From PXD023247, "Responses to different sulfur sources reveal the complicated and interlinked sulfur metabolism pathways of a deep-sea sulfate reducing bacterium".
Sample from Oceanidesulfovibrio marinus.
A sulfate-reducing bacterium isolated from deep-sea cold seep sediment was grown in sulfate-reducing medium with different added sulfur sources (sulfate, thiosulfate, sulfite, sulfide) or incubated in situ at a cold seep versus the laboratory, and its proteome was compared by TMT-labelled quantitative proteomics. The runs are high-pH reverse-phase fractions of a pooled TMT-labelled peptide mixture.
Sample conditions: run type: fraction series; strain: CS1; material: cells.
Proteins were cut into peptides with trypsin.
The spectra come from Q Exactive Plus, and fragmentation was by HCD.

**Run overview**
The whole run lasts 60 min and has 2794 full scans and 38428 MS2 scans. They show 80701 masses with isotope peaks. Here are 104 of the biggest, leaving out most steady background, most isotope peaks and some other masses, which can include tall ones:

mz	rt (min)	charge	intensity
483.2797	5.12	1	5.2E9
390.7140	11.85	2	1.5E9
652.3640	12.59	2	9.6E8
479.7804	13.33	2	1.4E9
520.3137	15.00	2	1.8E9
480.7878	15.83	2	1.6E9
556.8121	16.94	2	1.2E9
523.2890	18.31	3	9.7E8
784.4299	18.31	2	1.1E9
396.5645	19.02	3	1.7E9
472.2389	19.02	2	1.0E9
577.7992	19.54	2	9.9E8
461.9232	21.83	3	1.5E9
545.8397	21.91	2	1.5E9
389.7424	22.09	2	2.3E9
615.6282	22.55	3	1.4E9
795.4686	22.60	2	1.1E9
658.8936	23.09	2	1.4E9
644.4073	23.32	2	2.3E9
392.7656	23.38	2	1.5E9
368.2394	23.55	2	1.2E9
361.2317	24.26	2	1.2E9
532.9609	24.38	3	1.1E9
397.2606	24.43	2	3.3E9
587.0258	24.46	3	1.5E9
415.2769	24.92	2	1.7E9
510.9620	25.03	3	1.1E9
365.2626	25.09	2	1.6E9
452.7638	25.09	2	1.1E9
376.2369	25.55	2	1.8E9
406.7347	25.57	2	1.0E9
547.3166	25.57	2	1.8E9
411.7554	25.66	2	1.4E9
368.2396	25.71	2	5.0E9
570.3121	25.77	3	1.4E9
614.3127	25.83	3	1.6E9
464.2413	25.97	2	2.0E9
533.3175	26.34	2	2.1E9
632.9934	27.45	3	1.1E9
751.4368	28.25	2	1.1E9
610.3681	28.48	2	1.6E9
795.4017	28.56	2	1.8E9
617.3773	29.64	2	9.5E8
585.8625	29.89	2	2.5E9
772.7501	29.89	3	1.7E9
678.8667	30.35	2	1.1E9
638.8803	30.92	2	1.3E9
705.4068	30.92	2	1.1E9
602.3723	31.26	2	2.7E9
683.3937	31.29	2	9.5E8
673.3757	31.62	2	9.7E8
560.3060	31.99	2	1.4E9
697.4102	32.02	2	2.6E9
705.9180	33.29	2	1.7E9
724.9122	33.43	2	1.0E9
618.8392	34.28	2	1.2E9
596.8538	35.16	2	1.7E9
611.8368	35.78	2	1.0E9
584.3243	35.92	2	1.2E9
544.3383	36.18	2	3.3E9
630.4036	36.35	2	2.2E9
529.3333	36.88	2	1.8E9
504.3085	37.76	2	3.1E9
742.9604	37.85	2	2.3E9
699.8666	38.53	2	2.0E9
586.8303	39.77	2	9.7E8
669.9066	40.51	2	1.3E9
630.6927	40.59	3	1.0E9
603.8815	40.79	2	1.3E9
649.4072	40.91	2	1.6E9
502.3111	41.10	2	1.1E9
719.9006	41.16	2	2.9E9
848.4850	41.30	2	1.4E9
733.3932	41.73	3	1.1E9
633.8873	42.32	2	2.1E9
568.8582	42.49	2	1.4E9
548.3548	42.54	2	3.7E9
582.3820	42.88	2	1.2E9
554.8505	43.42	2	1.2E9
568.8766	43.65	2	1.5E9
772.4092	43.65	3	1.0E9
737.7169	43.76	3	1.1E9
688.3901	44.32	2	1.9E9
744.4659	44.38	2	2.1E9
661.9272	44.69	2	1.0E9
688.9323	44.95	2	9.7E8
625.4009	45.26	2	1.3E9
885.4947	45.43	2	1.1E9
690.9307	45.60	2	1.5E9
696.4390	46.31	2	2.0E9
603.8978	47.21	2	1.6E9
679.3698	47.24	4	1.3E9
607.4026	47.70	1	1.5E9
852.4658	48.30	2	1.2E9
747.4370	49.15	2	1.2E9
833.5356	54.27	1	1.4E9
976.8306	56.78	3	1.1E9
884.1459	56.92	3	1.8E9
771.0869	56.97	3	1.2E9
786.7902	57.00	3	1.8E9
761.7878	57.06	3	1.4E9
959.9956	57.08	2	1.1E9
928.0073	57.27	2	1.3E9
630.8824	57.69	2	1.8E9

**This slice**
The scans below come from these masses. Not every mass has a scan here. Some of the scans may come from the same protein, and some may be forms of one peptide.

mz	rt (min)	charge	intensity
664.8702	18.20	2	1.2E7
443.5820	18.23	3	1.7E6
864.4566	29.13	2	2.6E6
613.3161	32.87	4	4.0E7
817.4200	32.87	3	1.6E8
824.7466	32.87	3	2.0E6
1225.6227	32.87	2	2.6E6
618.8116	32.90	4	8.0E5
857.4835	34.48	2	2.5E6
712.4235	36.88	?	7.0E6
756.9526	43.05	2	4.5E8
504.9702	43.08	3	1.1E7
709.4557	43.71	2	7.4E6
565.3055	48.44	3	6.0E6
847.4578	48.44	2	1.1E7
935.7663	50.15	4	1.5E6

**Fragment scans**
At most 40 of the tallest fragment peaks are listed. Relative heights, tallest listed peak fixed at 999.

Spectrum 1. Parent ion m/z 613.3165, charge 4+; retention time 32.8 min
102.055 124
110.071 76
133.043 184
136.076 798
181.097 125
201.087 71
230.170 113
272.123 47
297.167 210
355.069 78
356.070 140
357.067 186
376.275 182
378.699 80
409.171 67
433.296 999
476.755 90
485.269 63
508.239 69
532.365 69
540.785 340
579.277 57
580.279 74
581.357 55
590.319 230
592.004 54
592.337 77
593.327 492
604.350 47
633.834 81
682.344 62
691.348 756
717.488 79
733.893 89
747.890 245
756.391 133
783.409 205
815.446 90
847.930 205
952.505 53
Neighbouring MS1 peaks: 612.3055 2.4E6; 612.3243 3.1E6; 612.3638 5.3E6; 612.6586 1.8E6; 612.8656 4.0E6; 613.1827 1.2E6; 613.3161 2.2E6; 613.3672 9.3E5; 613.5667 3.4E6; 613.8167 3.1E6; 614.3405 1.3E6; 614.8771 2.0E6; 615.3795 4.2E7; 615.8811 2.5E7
Best hit: (tmt)-DATANLHQVSDIAEYC(cam)GK(tmt), very high
Protein: 4-hydroxy-tetrahydrodipicolinate synthase (dapA, A0A6P1ZDE2)
What each peak is: 102.055 -> immonium E | 110.071 -> immonium H | 133.043 -> immonium C(cam) | 136.076 -> immonium Y | 201.087 -> internal AE | 230.170 -> cleaved tag | 297.167 -> y3++ | 376.275 -> y1 | 378.699 -> y4++ | 433.296 -> y2 | 476.755 -> b7++ | 540.785 -> b8++ | 590.319 -> b9++ | 593.327 -> y3 | 633.834 -> b10++ | 682.344 -> b11-H2O++ | 691.348 -> b11++ | 747.890 -> b12++ | 756.391 -> y4 | 783.409 -> b13++ | 815.446 -> b6 | 847.930 -> b14++ | 952.505 -> b7

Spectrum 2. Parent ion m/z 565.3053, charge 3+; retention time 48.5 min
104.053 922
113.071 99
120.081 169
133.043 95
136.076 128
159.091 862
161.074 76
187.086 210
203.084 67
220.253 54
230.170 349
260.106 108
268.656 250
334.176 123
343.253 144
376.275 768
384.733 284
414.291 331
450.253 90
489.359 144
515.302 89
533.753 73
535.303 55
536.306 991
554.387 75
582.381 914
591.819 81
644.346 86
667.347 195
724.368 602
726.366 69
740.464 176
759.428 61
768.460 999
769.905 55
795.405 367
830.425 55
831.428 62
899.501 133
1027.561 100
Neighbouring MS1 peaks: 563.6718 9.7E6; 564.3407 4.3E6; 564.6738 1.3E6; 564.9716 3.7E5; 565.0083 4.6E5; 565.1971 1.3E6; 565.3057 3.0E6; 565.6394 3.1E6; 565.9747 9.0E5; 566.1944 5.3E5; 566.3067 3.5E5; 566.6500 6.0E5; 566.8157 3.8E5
Best hit: (tmt)-IAPAWMAGMC(cam)K(tmt), very high
Protein: 4-hydroxy-tetrahydrodipicolinate synthase (dapA, A0A6P1ZDE2)
What each peak is: 104.053 -> immonium M | 133.043 -> immonium C(cam) | 159.091 -> immonium W | 203.084 -> internal MA | 230.170 -> cleaved tag | 260.106 -> internal MAG | 268.656 -> y2++ | 334.176 -> y3++ | 343.253 -> b1 | 376.275 -> y1 | 414.291 -> b2 | 536.306 -> y2 | 554.387 -> a4 | 582.381 -> b4 | 667.347 -> y3 | 724.368 -> y4 | 740.464 -> a5 | 768.460 -> b5 | 795.405 -> y5 | 899.501 -> b6 | 1027.561 -> b8

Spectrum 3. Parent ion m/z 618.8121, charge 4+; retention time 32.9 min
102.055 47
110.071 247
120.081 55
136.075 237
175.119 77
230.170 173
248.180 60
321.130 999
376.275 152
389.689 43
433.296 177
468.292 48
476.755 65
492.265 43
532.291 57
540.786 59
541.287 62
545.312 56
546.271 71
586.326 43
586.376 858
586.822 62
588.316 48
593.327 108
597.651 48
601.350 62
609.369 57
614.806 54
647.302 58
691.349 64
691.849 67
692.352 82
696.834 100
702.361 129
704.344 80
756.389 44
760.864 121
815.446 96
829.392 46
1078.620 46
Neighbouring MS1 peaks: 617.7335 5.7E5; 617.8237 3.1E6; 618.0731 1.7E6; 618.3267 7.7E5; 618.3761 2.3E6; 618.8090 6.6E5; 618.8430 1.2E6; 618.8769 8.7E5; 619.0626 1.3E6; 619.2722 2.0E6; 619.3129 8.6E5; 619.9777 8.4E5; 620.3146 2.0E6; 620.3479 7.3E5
Relative to scan 1, this peptide measures about 21.98 Da heavier. The peaks in common include that scan's b6, b7++, b8++, b11++, y1, y2, y3 and y4.
Best hit: (tmt)-DATANLHQVSDIAEYC(cam)GK(tmt) with a sodium ion in place of a proton (+21.982 Da) (unlocalised), high
Protein: 4-hydroxy-tetrahydrodipicolinate synthase (dapA, A0A6P1ZDE2)
What each peak is: 110.071 -> immonium H | 136.075 -> immonium Y | 230.170 -> cleaved tag | 376.275 -> y1 | 433.296 -> y2 | 476.755 -> b7++ | 540.786 -> b8++ | 541.287 -> b8++ iso1 | 546.271 -> y7++ | 588.316 -> b4 | 593.327 -> y3 | 647.302 -> y9++ | 691.349 -> b11++ | 691.849 -> b11++ iso1 | 692.352 -> b11++ iso2 | 696.834 -> y10++ | 702.361 -> b5 | 756.389 -> y4 | 760.864 -> y11++ | 815.446 -> b6 | 829.392 -> y12++

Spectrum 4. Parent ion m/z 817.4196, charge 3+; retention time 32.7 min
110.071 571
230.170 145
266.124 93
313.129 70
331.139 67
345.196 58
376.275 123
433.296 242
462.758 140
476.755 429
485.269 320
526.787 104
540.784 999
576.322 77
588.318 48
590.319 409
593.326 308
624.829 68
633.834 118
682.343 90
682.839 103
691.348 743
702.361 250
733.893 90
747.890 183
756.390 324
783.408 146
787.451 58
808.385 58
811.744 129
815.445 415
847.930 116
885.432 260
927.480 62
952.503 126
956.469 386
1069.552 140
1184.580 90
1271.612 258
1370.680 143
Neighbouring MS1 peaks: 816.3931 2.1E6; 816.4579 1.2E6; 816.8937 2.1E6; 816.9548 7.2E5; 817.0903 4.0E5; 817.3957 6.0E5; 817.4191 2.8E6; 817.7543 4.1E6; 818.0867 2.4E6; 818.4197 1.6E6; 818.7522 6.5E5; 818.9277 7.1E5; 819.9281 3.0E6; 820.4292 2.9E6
Same neutral mass as scan 1, at another charge and at about the same time. The peaks in common include that scan's b11++, b12++, b13++, b14++, y1, y2, y3 and y4.
Best hit: (tmt)-DATANLHQVSDIAEYC(cam)GK(tmt), very high
Protein: 4-hydroxy-tetrahydrodipicolinate synthase (dapA, A0A6P1ZDE2)
What each peak is: 110.071 -> immonium H | 230.170 -> cleaved tag | 266.124 -> internal HQ | 345.196 -> b1 | 376.275 -> y1 | 433.296 -> y2 | 476.755 -> b7++ | 540.784 -> b8++ | 588.318 -> b4 | 590.319 -> b9++ | 593.326 -> y3 | 624.829 -> b10-H2O++ | 633.834 -> b10++ | 682.343 -> b11-H2O++ | 682.839 -> b11-NH3++ | 691.348 -> b11++ | 702.361 -> b5 | 747.890 -> b12++ | 756.390 -> y4 | 783.408 -> b13++ | 787.451 -> a6 | 811.744 -> parent-NH3+++ | 815.445 -> b6 | 847.930 -> b14++ | 885.432 -> y5 | 952.503 -> b7 | 956.469 -> y6 | 1069.552 -> y7 | 1184.580 -> y8 | 1271.612 -> y9 | 1370.680 -> y10

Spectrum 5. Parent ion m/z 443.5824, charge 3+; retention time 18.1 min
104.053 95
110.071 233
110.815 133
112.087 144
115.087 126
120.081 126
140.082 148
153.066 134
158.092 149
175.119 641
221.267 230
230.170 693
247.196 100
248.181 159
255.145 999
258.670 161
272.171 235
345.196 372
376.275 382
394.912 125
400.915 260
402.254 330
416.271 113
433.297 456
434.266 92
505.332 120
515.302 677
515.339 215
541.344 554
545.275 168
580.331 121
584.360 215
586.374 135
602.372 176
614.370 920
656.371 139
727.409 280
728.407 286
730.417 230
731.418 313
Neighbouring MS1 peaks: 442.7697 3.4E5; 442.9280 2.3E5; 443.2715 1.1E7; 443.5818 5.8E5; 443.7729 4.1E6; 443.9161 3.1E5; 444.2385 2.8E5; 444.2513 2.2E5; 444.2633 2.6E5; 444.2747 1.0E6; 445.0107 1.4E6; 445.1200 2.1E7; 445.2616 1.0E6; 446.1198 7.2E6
Best hit: (tmt)-TALSM(ox)M(ox)GK(tmt), very high
Protein: 4-hydroxy-tetrahydrodipicolinate synthase (dapA, A0A6P1ZDE2)
What each peak is: 104.053 -> immonium M | 230.170 -> cleaved tag | 376.275 -> y1 | 402.254 -> b2 | 416.271 -> y2-NH3 | 433.297 -> y2 | 515.339 -> b3 | 580.331 -> y3 | 584.360 -> b4-H2O | 602.372 -> b4

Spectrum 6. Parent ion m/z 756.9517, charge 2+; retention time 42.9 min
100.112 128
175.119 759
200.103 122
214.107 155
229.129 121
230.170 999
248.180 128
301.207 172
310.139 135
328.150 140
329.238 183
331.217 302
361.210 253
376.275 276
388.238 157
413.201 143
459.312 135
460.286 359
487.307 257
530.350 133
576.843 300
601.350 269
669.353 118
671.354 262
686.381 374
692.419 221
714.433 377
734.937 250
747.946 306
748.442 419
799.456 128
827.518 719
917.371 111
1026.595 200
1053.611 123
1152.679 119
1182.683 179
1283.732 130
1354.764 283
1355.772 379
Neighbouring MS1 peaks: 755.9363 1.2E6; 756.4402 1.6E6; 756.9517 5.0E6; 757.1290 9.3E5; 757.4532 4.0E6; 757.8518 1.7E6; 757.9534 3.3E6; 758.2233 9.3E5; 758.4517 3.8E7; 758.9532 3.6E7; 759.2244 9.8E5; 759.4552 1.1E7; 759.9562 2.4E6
Best hit: (tmt)-TGVNLLPETLAR, very high
Protein: 4-hydroxy-tetrahydrodipicolinate synthase (dapA, A0A6P1ZDE2)
What each peak is: 175.119 -> y1 | 229.129 -> y2-NH3 | 230.170 -> cleaved tag | 310.139 -> internal PET-H2O | 328.150 -> internal PET | 331.217 -> b1 | 388.238 -> b2 | 459.312 -> a3 | 460.286 -> y4 | 487.307 -> b3 | 601.350 -> b4 | 669.353 -> y6-NH3 | 686.381 -> y6 | 714.433 -> b5 | 747.946 -> parent-H2O++ | 748.442 -> parent-NH3++ | 827.518 -> b6 | 1026.595 -> y9 | 1053.611 -> b8 | 1182.683 -> y11

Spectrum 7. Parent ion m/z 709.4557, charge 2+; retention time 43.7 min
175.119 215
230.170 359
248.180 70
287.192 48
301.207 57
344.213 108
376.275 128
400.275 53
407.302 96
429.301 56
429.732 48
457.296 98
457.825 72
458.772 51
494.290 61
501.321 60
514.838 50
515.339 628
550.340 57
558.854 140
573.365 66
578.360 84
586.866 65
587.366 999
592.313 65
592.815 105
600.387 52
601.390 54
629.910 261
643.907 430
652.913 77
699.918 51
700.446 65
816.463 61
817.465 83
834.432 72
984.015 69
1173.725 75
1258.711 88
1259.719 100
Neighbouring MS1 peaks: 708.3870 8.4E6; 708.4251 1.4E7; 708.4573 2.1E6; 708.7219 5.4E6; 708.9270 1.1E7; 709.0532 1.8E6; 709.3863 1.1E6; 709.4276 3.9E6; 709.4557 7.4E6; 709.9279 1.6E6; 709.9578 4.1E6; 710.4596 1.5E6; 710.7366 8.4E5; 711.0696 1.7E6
Best hit: (tmt)-K(tmt)ILTDSGII, low
Protein: 4-hydroxy-tetrahydrodipicolinate synthase (dapA, A0A6P1ZDE2), if the peptide is right
What each peak is: 230.170 -> cleaved tag | 457.825 -> b4++ | 515.339 -> b5++ | 550.340 -> b6-NH3++ | 558.854 -> b6++ | 578.360 -> b7-H2O++ | 587.366 -> b7++ | 643.907 -> b8++ | 700.446 -> parent-H2O++ | 1173.725 -> b7

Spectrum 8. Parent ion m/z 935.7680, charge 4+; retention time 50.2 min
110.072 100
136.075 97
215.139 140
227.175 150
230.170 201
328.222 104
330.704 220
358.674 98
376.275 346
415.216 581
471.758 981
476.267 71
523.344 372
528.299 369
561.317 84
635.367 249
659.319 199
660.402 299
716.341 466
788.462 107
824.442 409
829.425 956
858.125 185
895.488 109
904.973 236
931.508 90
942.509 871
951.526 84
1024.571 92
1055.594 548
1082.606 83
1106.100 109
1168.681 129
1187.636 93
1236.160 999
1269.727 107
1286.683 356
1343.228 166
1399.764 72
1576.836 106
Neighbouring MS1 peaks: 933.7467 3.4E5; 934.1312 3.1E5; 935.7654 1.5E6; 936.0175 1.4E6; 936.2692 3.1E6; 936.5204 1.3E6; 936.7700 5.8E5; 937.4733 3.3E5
Best hit: (tmt)-DAGADGLLLITPYYNK(tmt)PTQEGLYQHFK(tmt), very high
Protein: 4-hydroxy-tetrahydrodipicolinate synthase (dapA, A0A6P1ZDE2)
What each peak is: 110.072 -> immonium H | 136.075 -> immonium Y | 215.139 -> internal IT | 227.175 -> internal LL | 230.170 -> cleaved tag | 328.222 -> internal LIT | 330.704 -> y3++ | 376.275 -> y1 | 476.267 -> y5++ | 523.344 -> y2 | 561.317 -> y7++ | 635.367 -> internal YNK(tmt) | 659.319 -> b5 | 660.402 -> y3 | 716.341 -> b6 | 788.462 -> y4 | 824.442 -> y16+++ | 829.425 -> b7 | 858.125 -> y17+++ | 895.488 -> internal PYYNK(tmt) | 931.508 -> parent-NH3++++ | 942.509 -> b8 | 951.526 -> y5 | 1024.571 -> y13++ | 1055.594 -> b9 | 1082.606 -> b16++ | 1106.100 -> y14++ | 1168.681 -> b10 | 1187.636 -> y15++ | 1236.160 -> y16++ | 1269.727 -> b11 | 1286.683 -> y17++ | 1343.228 -> y18++ | 1399.764 -> y19++ | 1576.836 -> y11

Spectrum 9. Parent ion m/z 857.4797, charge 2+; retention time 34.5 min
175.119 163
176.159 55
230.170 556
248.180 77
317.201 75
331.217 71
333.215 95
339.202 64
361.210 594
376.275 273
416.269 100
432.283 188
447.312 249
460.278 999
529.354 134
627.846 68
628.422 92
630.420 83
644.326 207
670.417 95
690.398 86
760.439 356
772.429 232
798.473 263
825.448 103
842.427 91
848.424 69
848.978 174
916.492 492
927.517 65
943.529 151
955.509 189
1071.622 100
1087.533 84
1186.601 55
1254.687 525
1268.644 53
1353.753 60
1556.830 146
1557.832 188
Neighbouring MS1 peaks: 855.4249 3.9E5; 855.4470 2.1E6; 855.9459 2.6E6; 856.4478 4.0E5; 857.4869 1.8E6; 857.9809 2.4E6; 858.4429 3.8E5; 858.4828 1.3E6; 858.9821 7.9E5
Best hit: (tmt)-MVPLQPENEAK(tmt), high
Protein: 4-hydroxy-tetrahydrodipicolinate synthase (dapA, A0A6P1ZDE2)
What each peak is: 230.170 -> cleaved tag | 333.215 -> a1 | 339.202 -> internal PLQ | 361.210 -> b1 | 376.275 -> y1 | 432.283 -> a2 | 447.312 -> y2 | 460.278 -> b2 | 627.846 -> y9++ | 670.417 -> b4 | 690.398 -> y4 | 798.473 -> b5 | 916.492 -> y6 | 1254.687 -> y9 | 1353.753 -> y10

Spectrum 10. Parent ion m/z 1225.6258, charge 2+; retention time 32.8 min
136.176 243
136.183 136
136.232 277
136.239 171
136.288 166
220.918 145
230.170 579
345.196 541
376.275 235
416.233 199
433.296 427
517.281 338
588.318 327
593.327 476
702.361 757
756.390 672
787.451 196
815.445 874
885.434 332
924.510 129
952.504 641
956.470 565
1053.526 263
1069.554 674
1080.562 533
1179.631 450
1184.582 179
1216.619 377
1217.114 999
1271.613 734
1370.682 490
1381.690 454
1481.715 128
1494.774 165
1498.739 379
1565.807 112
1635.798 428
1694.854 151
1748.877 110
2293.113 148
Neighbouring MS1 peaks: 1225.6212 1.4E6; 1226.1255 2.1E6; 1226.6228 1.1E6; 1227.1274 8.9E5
Same neutral mass as scan 4, in a different charge state and at about the same time. Shared peaks include that scan's y3, y4, y5, y6, y7, y8, y9 and y10.
Best hit: (tmt)-DATANLHQVSDIAEYC(cam)GK(tmt), very high
Protein: 4-hydroxy-tetrahydrodipicolinate synthase (dapA, A0A6P1ZDE2)
What each peak is: 230.170 -> cleaved tag | 345.196 -> b1 | 376.275 -> y1 | 416.233 -> b2 | 433.296 -> y2 | 517.281 -> b3 | 588.318 -> b4 | 593.327 -> y3 | 702.361 -> b5 | 756.390 -> y4 | 787.451 -> a6 | 815.445 -> b6 | 885.434 -> y5 | 924.510 -> a7 | 952.504 -> b7 | 956.470 -> y6 | 1053.526 -> y17++ | 1069.554 -> y7 | 1080.562 -> b8 | 1179.631 -> b9 | 1184.582 -> y8 | 1216.619 -> parent-H2O++ | 1217.114 -> parent-NH3++ | 1271.613 -> y9 | 1370.682 -> y10 | 1381.690 -> b11 | 1481.715 -> y11-NH3 | 1494.774 -> b12 | 1498.739 -> y11 | 1565.807 -> b13 | 1635.798 -> y12 | 1694.854 -> b14 | 1748.877 -> y13

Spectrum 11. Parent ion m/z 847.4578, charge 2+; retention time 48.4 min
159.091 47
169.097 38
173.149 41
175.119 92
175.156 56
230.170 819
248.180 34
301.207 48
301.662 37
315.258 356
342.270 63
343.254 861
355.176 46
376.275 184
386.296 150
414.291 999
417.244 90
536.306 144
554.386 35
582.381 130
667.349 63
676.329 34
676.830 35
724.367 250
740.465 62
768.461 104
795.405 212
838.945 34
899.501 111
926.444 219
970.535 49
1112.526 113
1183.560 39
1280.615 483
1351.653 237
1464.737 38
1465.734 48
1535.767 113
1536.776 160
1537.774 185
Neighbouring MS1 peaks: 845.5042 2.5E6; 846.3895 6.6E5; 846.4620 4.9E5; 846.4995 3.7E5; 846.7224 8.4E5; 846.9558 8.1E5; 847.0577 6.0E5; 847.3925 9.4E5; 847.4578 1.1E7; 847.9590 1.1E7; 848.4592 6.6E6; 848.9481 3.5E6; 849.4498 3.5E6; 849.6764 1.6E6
The same neutral mass as scan 2, in a different charge state and at about the same time. Recurring here: scan 2's b4, b5, b6, y1, y2, y3, y4 and y5.
Best hit: (tmt)-IAPAWMAGMC(cam)K(tmt), very high
Protein: 4-hydroxy-tetrahydrodipicolinate synthase (dapA, A0A6P1ZDE2)
What each peak is: 159.091 -> immonium W | 169.097 -> internal AP | 230.170 -> cleaved tag | 315.258 -> a1 | 343.254 -> b1 | 355.176 -> internal PAW | 376.275 -> y1 | 386.296 -> a2 | 414.291 -> b2 | 536.306 -> y2 | 554.386 -> a4 | 582.381 -> b4 | 667.349 -> y3 | 676.329 -> y10++ | 676.830 -> y10++ iso1 | 724.367 -> y4 | 740.465 -> a5 | 768.461 -> b5 | 795.405 -> y5 | 838.945 -> parent-NH3++ | 899.501 -> b6 | 926.444 -> y6 | 970.535 -> b7 | 1112.526 -> y7 | 1183.560 -> y8 | 1280.615 -> y9 | 1351.653 -> y10

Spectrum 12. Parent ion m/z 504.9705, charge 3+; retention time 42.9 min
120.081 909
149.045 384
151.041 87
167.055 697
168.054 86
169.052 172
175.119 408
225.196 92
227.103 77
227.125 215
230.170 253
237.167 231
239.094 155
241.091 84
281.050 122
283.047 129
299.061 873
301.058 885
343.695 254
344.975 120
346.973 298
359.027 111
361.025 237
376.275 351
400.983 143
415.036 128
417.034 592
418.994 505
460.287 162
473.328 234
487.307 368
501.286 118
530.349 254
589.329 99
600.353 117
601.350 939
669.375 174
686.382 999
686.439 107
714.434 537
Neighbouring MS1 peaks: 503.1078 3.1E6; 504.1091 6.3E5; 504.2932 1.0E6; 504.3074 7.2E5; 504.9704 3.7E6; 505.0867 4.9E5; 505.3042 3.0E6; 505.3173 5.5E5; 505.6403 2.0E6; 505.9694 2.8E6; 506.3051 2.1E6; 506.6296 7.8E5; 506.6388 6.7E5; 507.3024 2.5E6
Same neutral mass as scan 6, in a different charge state and at about the same time. Recurring here: that scan's b3, b4, b5, y1, y4 and y6.
Best hit: (tmt)-TGVNLLPETLAR, very high
Protein: 4-hydroxy-tetrahydrodipicolinate synthase (dapA, A0A6P1ZDE2)
What each peak is: 175.119 -> y1 | 230.170 -> cleaved tag | 343.695 -> y6++ | 460.287 -> y4 | 487.307 -> b3 | 589.329 -> y5 | 601.350 -> b4 | 686.382 -> y6 | 686.439 -> a5 | 714.434 -> b5

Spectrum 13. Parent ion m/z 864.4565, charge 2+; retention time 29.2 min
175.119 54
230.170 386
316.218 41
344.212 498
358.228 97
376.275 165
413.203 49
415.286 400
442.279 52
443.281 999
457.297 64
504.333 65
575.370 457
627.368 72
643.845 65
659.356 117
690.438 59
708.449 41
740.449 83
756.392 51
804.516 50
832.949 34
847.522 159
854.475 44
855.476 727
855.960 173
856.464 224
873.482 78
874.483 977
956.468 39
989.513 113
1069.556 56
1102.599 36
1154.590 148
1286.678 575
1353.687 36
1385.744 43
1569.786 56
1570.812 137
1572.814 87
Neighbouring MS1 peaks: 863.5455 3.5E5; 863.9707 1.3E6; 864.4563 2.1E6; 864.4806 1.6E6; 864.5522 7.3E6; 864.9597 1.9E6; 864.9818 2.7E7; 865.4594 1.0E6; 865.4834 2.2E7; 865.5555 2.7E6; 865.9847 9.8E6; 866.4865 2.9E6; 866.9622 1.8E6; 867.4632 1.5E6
Relative to scan 4, the neutral mass is about 722.34 Da lighter. Shared peaks include that scan's y1, y4, y6 and y7.
Best hit: (tmt)-QVSDIAEYC(cam)GK(tmt), moderate
Protein: 4-hydroxy-tetrahydrodipicolinate synthase (dapA, A0A6P1ZDE2), if the peptide is right
What each peak is: 230.170 -> cleaved tag | 358.228 -> b1 | 376.275 -> y1 | 415.286 -> y2-H2O | 457.297 -> b2 | 659.356 -> b4 | 756.392 -> y4 | 956.468 -> y6 | 1069.556 -> y7

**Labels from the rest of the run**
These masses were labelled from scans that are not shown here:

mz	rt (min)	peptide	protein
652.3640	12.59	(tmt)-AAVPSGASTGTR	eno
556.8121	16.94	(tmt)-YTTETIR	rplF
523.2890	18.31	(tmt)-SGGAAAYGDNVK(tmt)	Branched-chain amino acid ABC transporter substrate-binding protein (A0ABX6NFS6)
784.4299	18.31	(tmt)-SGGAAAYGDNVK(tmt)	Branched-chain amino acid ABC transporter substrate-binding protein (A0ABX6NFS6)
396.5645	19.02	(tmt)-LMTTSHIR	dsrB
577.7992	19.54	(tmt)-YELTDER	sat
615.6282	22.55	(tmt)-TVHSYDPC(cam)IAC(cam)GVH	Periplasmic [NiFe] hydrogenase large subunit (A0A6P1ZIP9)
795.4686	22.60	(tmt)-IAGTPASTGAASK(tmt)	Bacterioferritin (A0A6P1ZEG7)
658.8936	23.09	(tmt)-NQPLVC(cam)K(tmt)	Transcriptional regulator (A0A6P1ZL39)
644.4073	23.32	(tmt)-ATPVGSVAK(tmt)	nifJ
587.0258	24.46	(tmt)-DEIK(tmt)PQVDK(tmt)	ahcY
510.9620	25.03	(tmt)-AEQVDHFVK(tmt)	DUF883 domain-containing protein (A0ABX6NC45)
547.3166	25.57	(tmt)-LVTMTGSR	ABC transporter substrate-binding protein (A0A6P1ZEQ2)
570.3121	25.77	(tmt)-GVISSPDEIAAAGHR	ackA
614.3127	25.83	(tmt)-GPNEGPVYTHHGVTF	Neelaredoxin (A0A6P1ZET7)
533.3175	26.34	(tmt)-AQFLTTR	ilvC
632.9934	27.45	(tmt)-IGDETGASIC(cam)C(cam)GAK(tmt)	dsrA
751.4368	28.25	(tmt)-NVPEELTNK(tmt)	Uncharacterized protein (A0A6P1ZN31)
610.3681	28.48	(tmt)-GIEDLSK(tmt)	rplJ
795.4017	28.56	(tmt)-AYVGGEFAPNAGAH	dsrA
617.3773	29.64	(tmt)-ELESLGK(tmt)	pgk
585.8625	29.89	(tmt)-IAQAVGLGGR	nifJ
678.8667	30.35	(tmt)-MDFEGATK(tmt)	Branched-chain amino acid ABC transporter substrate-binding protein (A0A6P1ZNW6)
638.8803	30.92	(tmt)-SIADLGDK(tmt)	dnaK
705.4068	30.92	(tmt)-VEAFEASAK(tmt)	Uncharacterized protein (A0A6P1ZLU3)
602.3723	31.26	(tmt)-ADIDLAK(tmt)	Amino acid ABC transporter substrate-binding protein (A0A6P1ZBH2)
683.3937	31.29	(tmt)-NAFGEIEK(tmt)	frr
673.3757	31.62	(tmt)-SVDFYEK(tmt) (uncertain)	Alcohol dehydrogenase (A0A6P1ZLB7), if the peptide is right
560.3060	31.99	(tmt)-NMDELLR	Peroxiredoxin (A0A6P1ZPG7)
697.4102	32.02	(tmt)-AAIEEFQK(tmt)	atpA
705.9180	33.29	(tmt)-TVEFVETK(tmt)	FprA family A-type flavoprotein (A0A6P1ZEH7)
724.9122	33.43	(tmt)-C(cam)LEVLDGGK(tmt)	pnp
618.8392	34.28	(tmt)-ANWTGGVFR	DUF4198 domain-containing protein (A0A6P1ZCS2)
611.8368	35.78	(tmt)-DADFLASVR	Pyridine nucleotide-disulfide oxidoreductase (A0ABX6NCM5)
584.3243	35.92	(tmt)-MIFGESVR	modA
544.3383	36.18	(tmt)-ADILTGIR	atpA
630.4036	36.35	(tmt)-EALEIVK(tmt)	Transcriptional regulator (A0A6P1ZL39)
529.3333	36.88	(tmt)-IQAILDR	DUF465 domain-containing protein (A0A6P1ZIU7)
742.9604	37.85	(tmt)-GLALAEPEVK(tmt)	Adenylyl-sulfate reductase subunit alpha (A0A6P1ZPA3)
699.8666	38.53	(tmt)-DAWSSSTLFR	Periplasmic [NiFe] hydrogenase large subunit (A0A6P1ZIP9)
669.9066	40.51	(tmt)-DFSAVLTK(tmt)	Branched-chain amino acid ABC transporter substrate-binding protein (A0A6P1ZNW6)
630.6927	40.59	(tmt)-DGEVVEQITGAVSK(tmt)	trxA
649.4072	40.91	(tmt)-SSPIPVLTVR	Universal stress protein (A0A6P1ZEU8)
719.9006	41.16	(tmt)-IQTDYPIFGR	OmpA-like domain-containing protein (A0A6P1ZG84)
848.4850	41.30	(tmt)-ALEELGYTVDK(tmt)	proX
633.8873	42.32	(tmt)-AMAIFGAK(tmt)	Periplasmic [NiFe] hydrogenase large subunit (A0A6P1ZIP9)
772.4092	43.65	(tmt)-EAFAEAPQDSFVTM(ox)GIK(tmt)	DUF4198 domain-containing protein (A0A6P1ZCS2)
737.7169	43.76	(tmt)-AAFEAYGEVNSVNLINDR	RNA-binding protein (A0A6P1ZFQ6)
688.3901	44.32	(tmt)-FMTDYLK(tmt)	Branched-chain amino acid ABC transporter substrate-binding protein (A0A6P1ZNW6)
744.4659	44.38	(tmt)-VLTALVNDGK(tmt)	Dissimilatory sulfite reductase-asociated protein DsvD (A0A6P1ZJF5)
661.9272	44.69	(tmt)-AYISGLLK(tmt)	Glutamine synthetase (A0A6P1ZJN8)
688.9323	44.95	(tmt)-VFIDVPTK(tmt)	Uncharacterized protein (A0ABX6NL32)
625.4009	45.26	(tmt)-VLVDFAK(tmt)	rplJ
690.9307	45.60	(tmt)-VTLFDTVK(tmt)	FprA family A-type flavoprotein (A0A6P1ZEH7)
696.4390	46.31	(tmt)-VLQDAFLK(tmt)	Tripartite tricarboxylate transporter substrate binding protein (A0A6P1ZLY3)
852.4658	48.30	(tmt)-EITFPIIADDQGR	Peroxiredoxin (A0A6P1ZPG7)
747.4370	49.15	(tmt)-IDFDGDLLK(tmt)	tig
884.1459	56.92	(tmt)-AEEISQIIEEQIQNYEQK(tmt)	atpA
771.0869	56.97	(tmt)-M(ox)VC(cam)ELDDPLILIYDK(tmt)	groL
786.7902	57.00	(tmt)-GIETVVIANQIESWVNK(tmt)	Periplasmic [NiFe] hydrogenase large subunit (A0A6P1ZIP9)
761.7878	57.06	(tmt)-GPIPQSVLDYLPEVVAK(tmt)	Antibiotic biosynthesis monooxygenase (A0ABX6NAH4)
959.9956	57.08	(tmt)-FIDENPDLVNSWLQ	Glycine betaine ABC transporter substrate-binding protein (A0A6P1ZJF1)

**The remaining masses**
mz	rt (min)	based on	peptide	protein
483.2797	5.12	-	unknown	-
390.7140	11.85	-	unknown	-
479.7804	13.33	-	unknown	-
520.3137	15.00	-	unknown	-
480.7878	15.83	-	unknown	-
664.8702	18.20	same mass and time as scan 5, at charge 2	(tmt)-TALSM(ox)M(ox)GK(tmt)	dapA
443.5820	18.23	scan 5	(tmt)-TALSM(ox)M(ox)GK(tmt)	dapA
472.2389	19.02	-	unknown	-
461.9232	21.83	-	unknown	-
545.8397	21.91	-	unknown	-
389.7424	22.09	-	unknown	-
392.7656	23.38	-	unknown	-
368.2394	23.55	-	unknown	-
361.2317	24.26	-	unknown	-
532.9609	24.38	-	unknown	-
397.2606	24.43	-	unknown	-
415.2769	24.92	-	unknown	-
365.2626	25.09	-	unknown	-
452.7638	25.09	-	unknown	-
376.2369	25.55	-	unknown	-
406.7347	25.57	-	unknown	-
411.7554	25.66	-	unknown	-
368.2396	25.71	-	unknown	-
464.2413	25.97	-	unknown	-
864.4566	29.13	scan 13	(tmt)-QVSDIAEYC(cam)GK(tmt) (uncertain)	dapA, if the peptide is right
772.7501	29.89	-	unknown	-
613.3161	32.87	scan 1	(tmt)-DATANLHQVSDIAEYC(cam)GK(tmt)	dapA
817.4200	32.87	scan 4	(tmt)-DATANLHQVSDIAEYC(cam)GK(tmt)	dapA
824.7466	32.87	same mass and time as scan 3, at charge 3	(tmt)-DATANLHQVSDIAEYC(cam)GK(tmt), carrying a sodium ion in place of a proton (+21.982 Da) at an undetermined site	dapA
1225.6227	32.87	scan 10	(tmt)-DATANLHQVSDIAEYC(cam)GK(tmt)	dapA
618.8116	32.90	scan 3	(tmt)-DATANLHQVSDIAEYC(cam)GK(tmt), carrying a sodium ion in place of a proton (+21.982 Da) at an undetermined site	dapA
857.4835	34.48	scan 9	(tmt)-MVPLQPENEAK(tmt)	dapA
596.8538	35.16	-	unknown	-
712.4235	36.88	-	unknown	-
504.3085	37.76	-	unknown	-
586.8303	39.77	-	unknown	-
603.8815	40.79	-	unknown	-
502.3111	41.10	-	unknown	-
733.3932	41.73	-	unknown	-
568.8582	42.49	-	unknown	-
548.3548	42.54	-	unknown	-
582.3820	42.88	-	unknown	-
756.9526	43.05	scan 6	(tmt)-TGVNLLPETLAR	dapA
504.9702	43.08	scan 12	(tmt)-TGVNLLPETLAR	dapA
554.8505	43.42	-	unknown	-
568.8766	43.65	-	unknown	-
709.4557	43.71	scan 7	(tmt)-K(tmt)ILTDSGII (only a guess)	dapA, if the peptide is right
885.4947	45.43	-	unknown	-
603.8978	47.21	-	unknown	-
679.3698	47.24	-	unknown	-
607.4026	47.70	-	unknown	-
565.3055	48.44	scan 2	(tmt)-IAPAWMAGMC(cam)K(tmt)	dapA
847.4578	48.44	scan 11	(tmt)-IAPAWMAGMC(cam)K(tmt)	dapA
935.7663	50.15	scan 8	(tmt)-DAGADGLLLITPYYNK(tmt)PTQEGLYQHFK(tmt)	dapA
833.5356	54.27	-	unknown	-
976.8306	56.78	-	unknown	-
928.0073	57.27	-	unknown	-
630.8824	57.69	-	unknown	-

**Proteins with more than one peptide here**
- Scans 1, 2, 3, 4, 5, 6, 8, 9, 10, 11 and 12: 6 peptides of 4-hydroxy-tetrahydrodipicolinate synthase (dapA, A0A6P1ZDE2). These scans cover residues 94-120, 139-150, 163-180, 210-220, 255-262 and 271-281 of its 292 residues. Scans 7 and 13 may belong here too.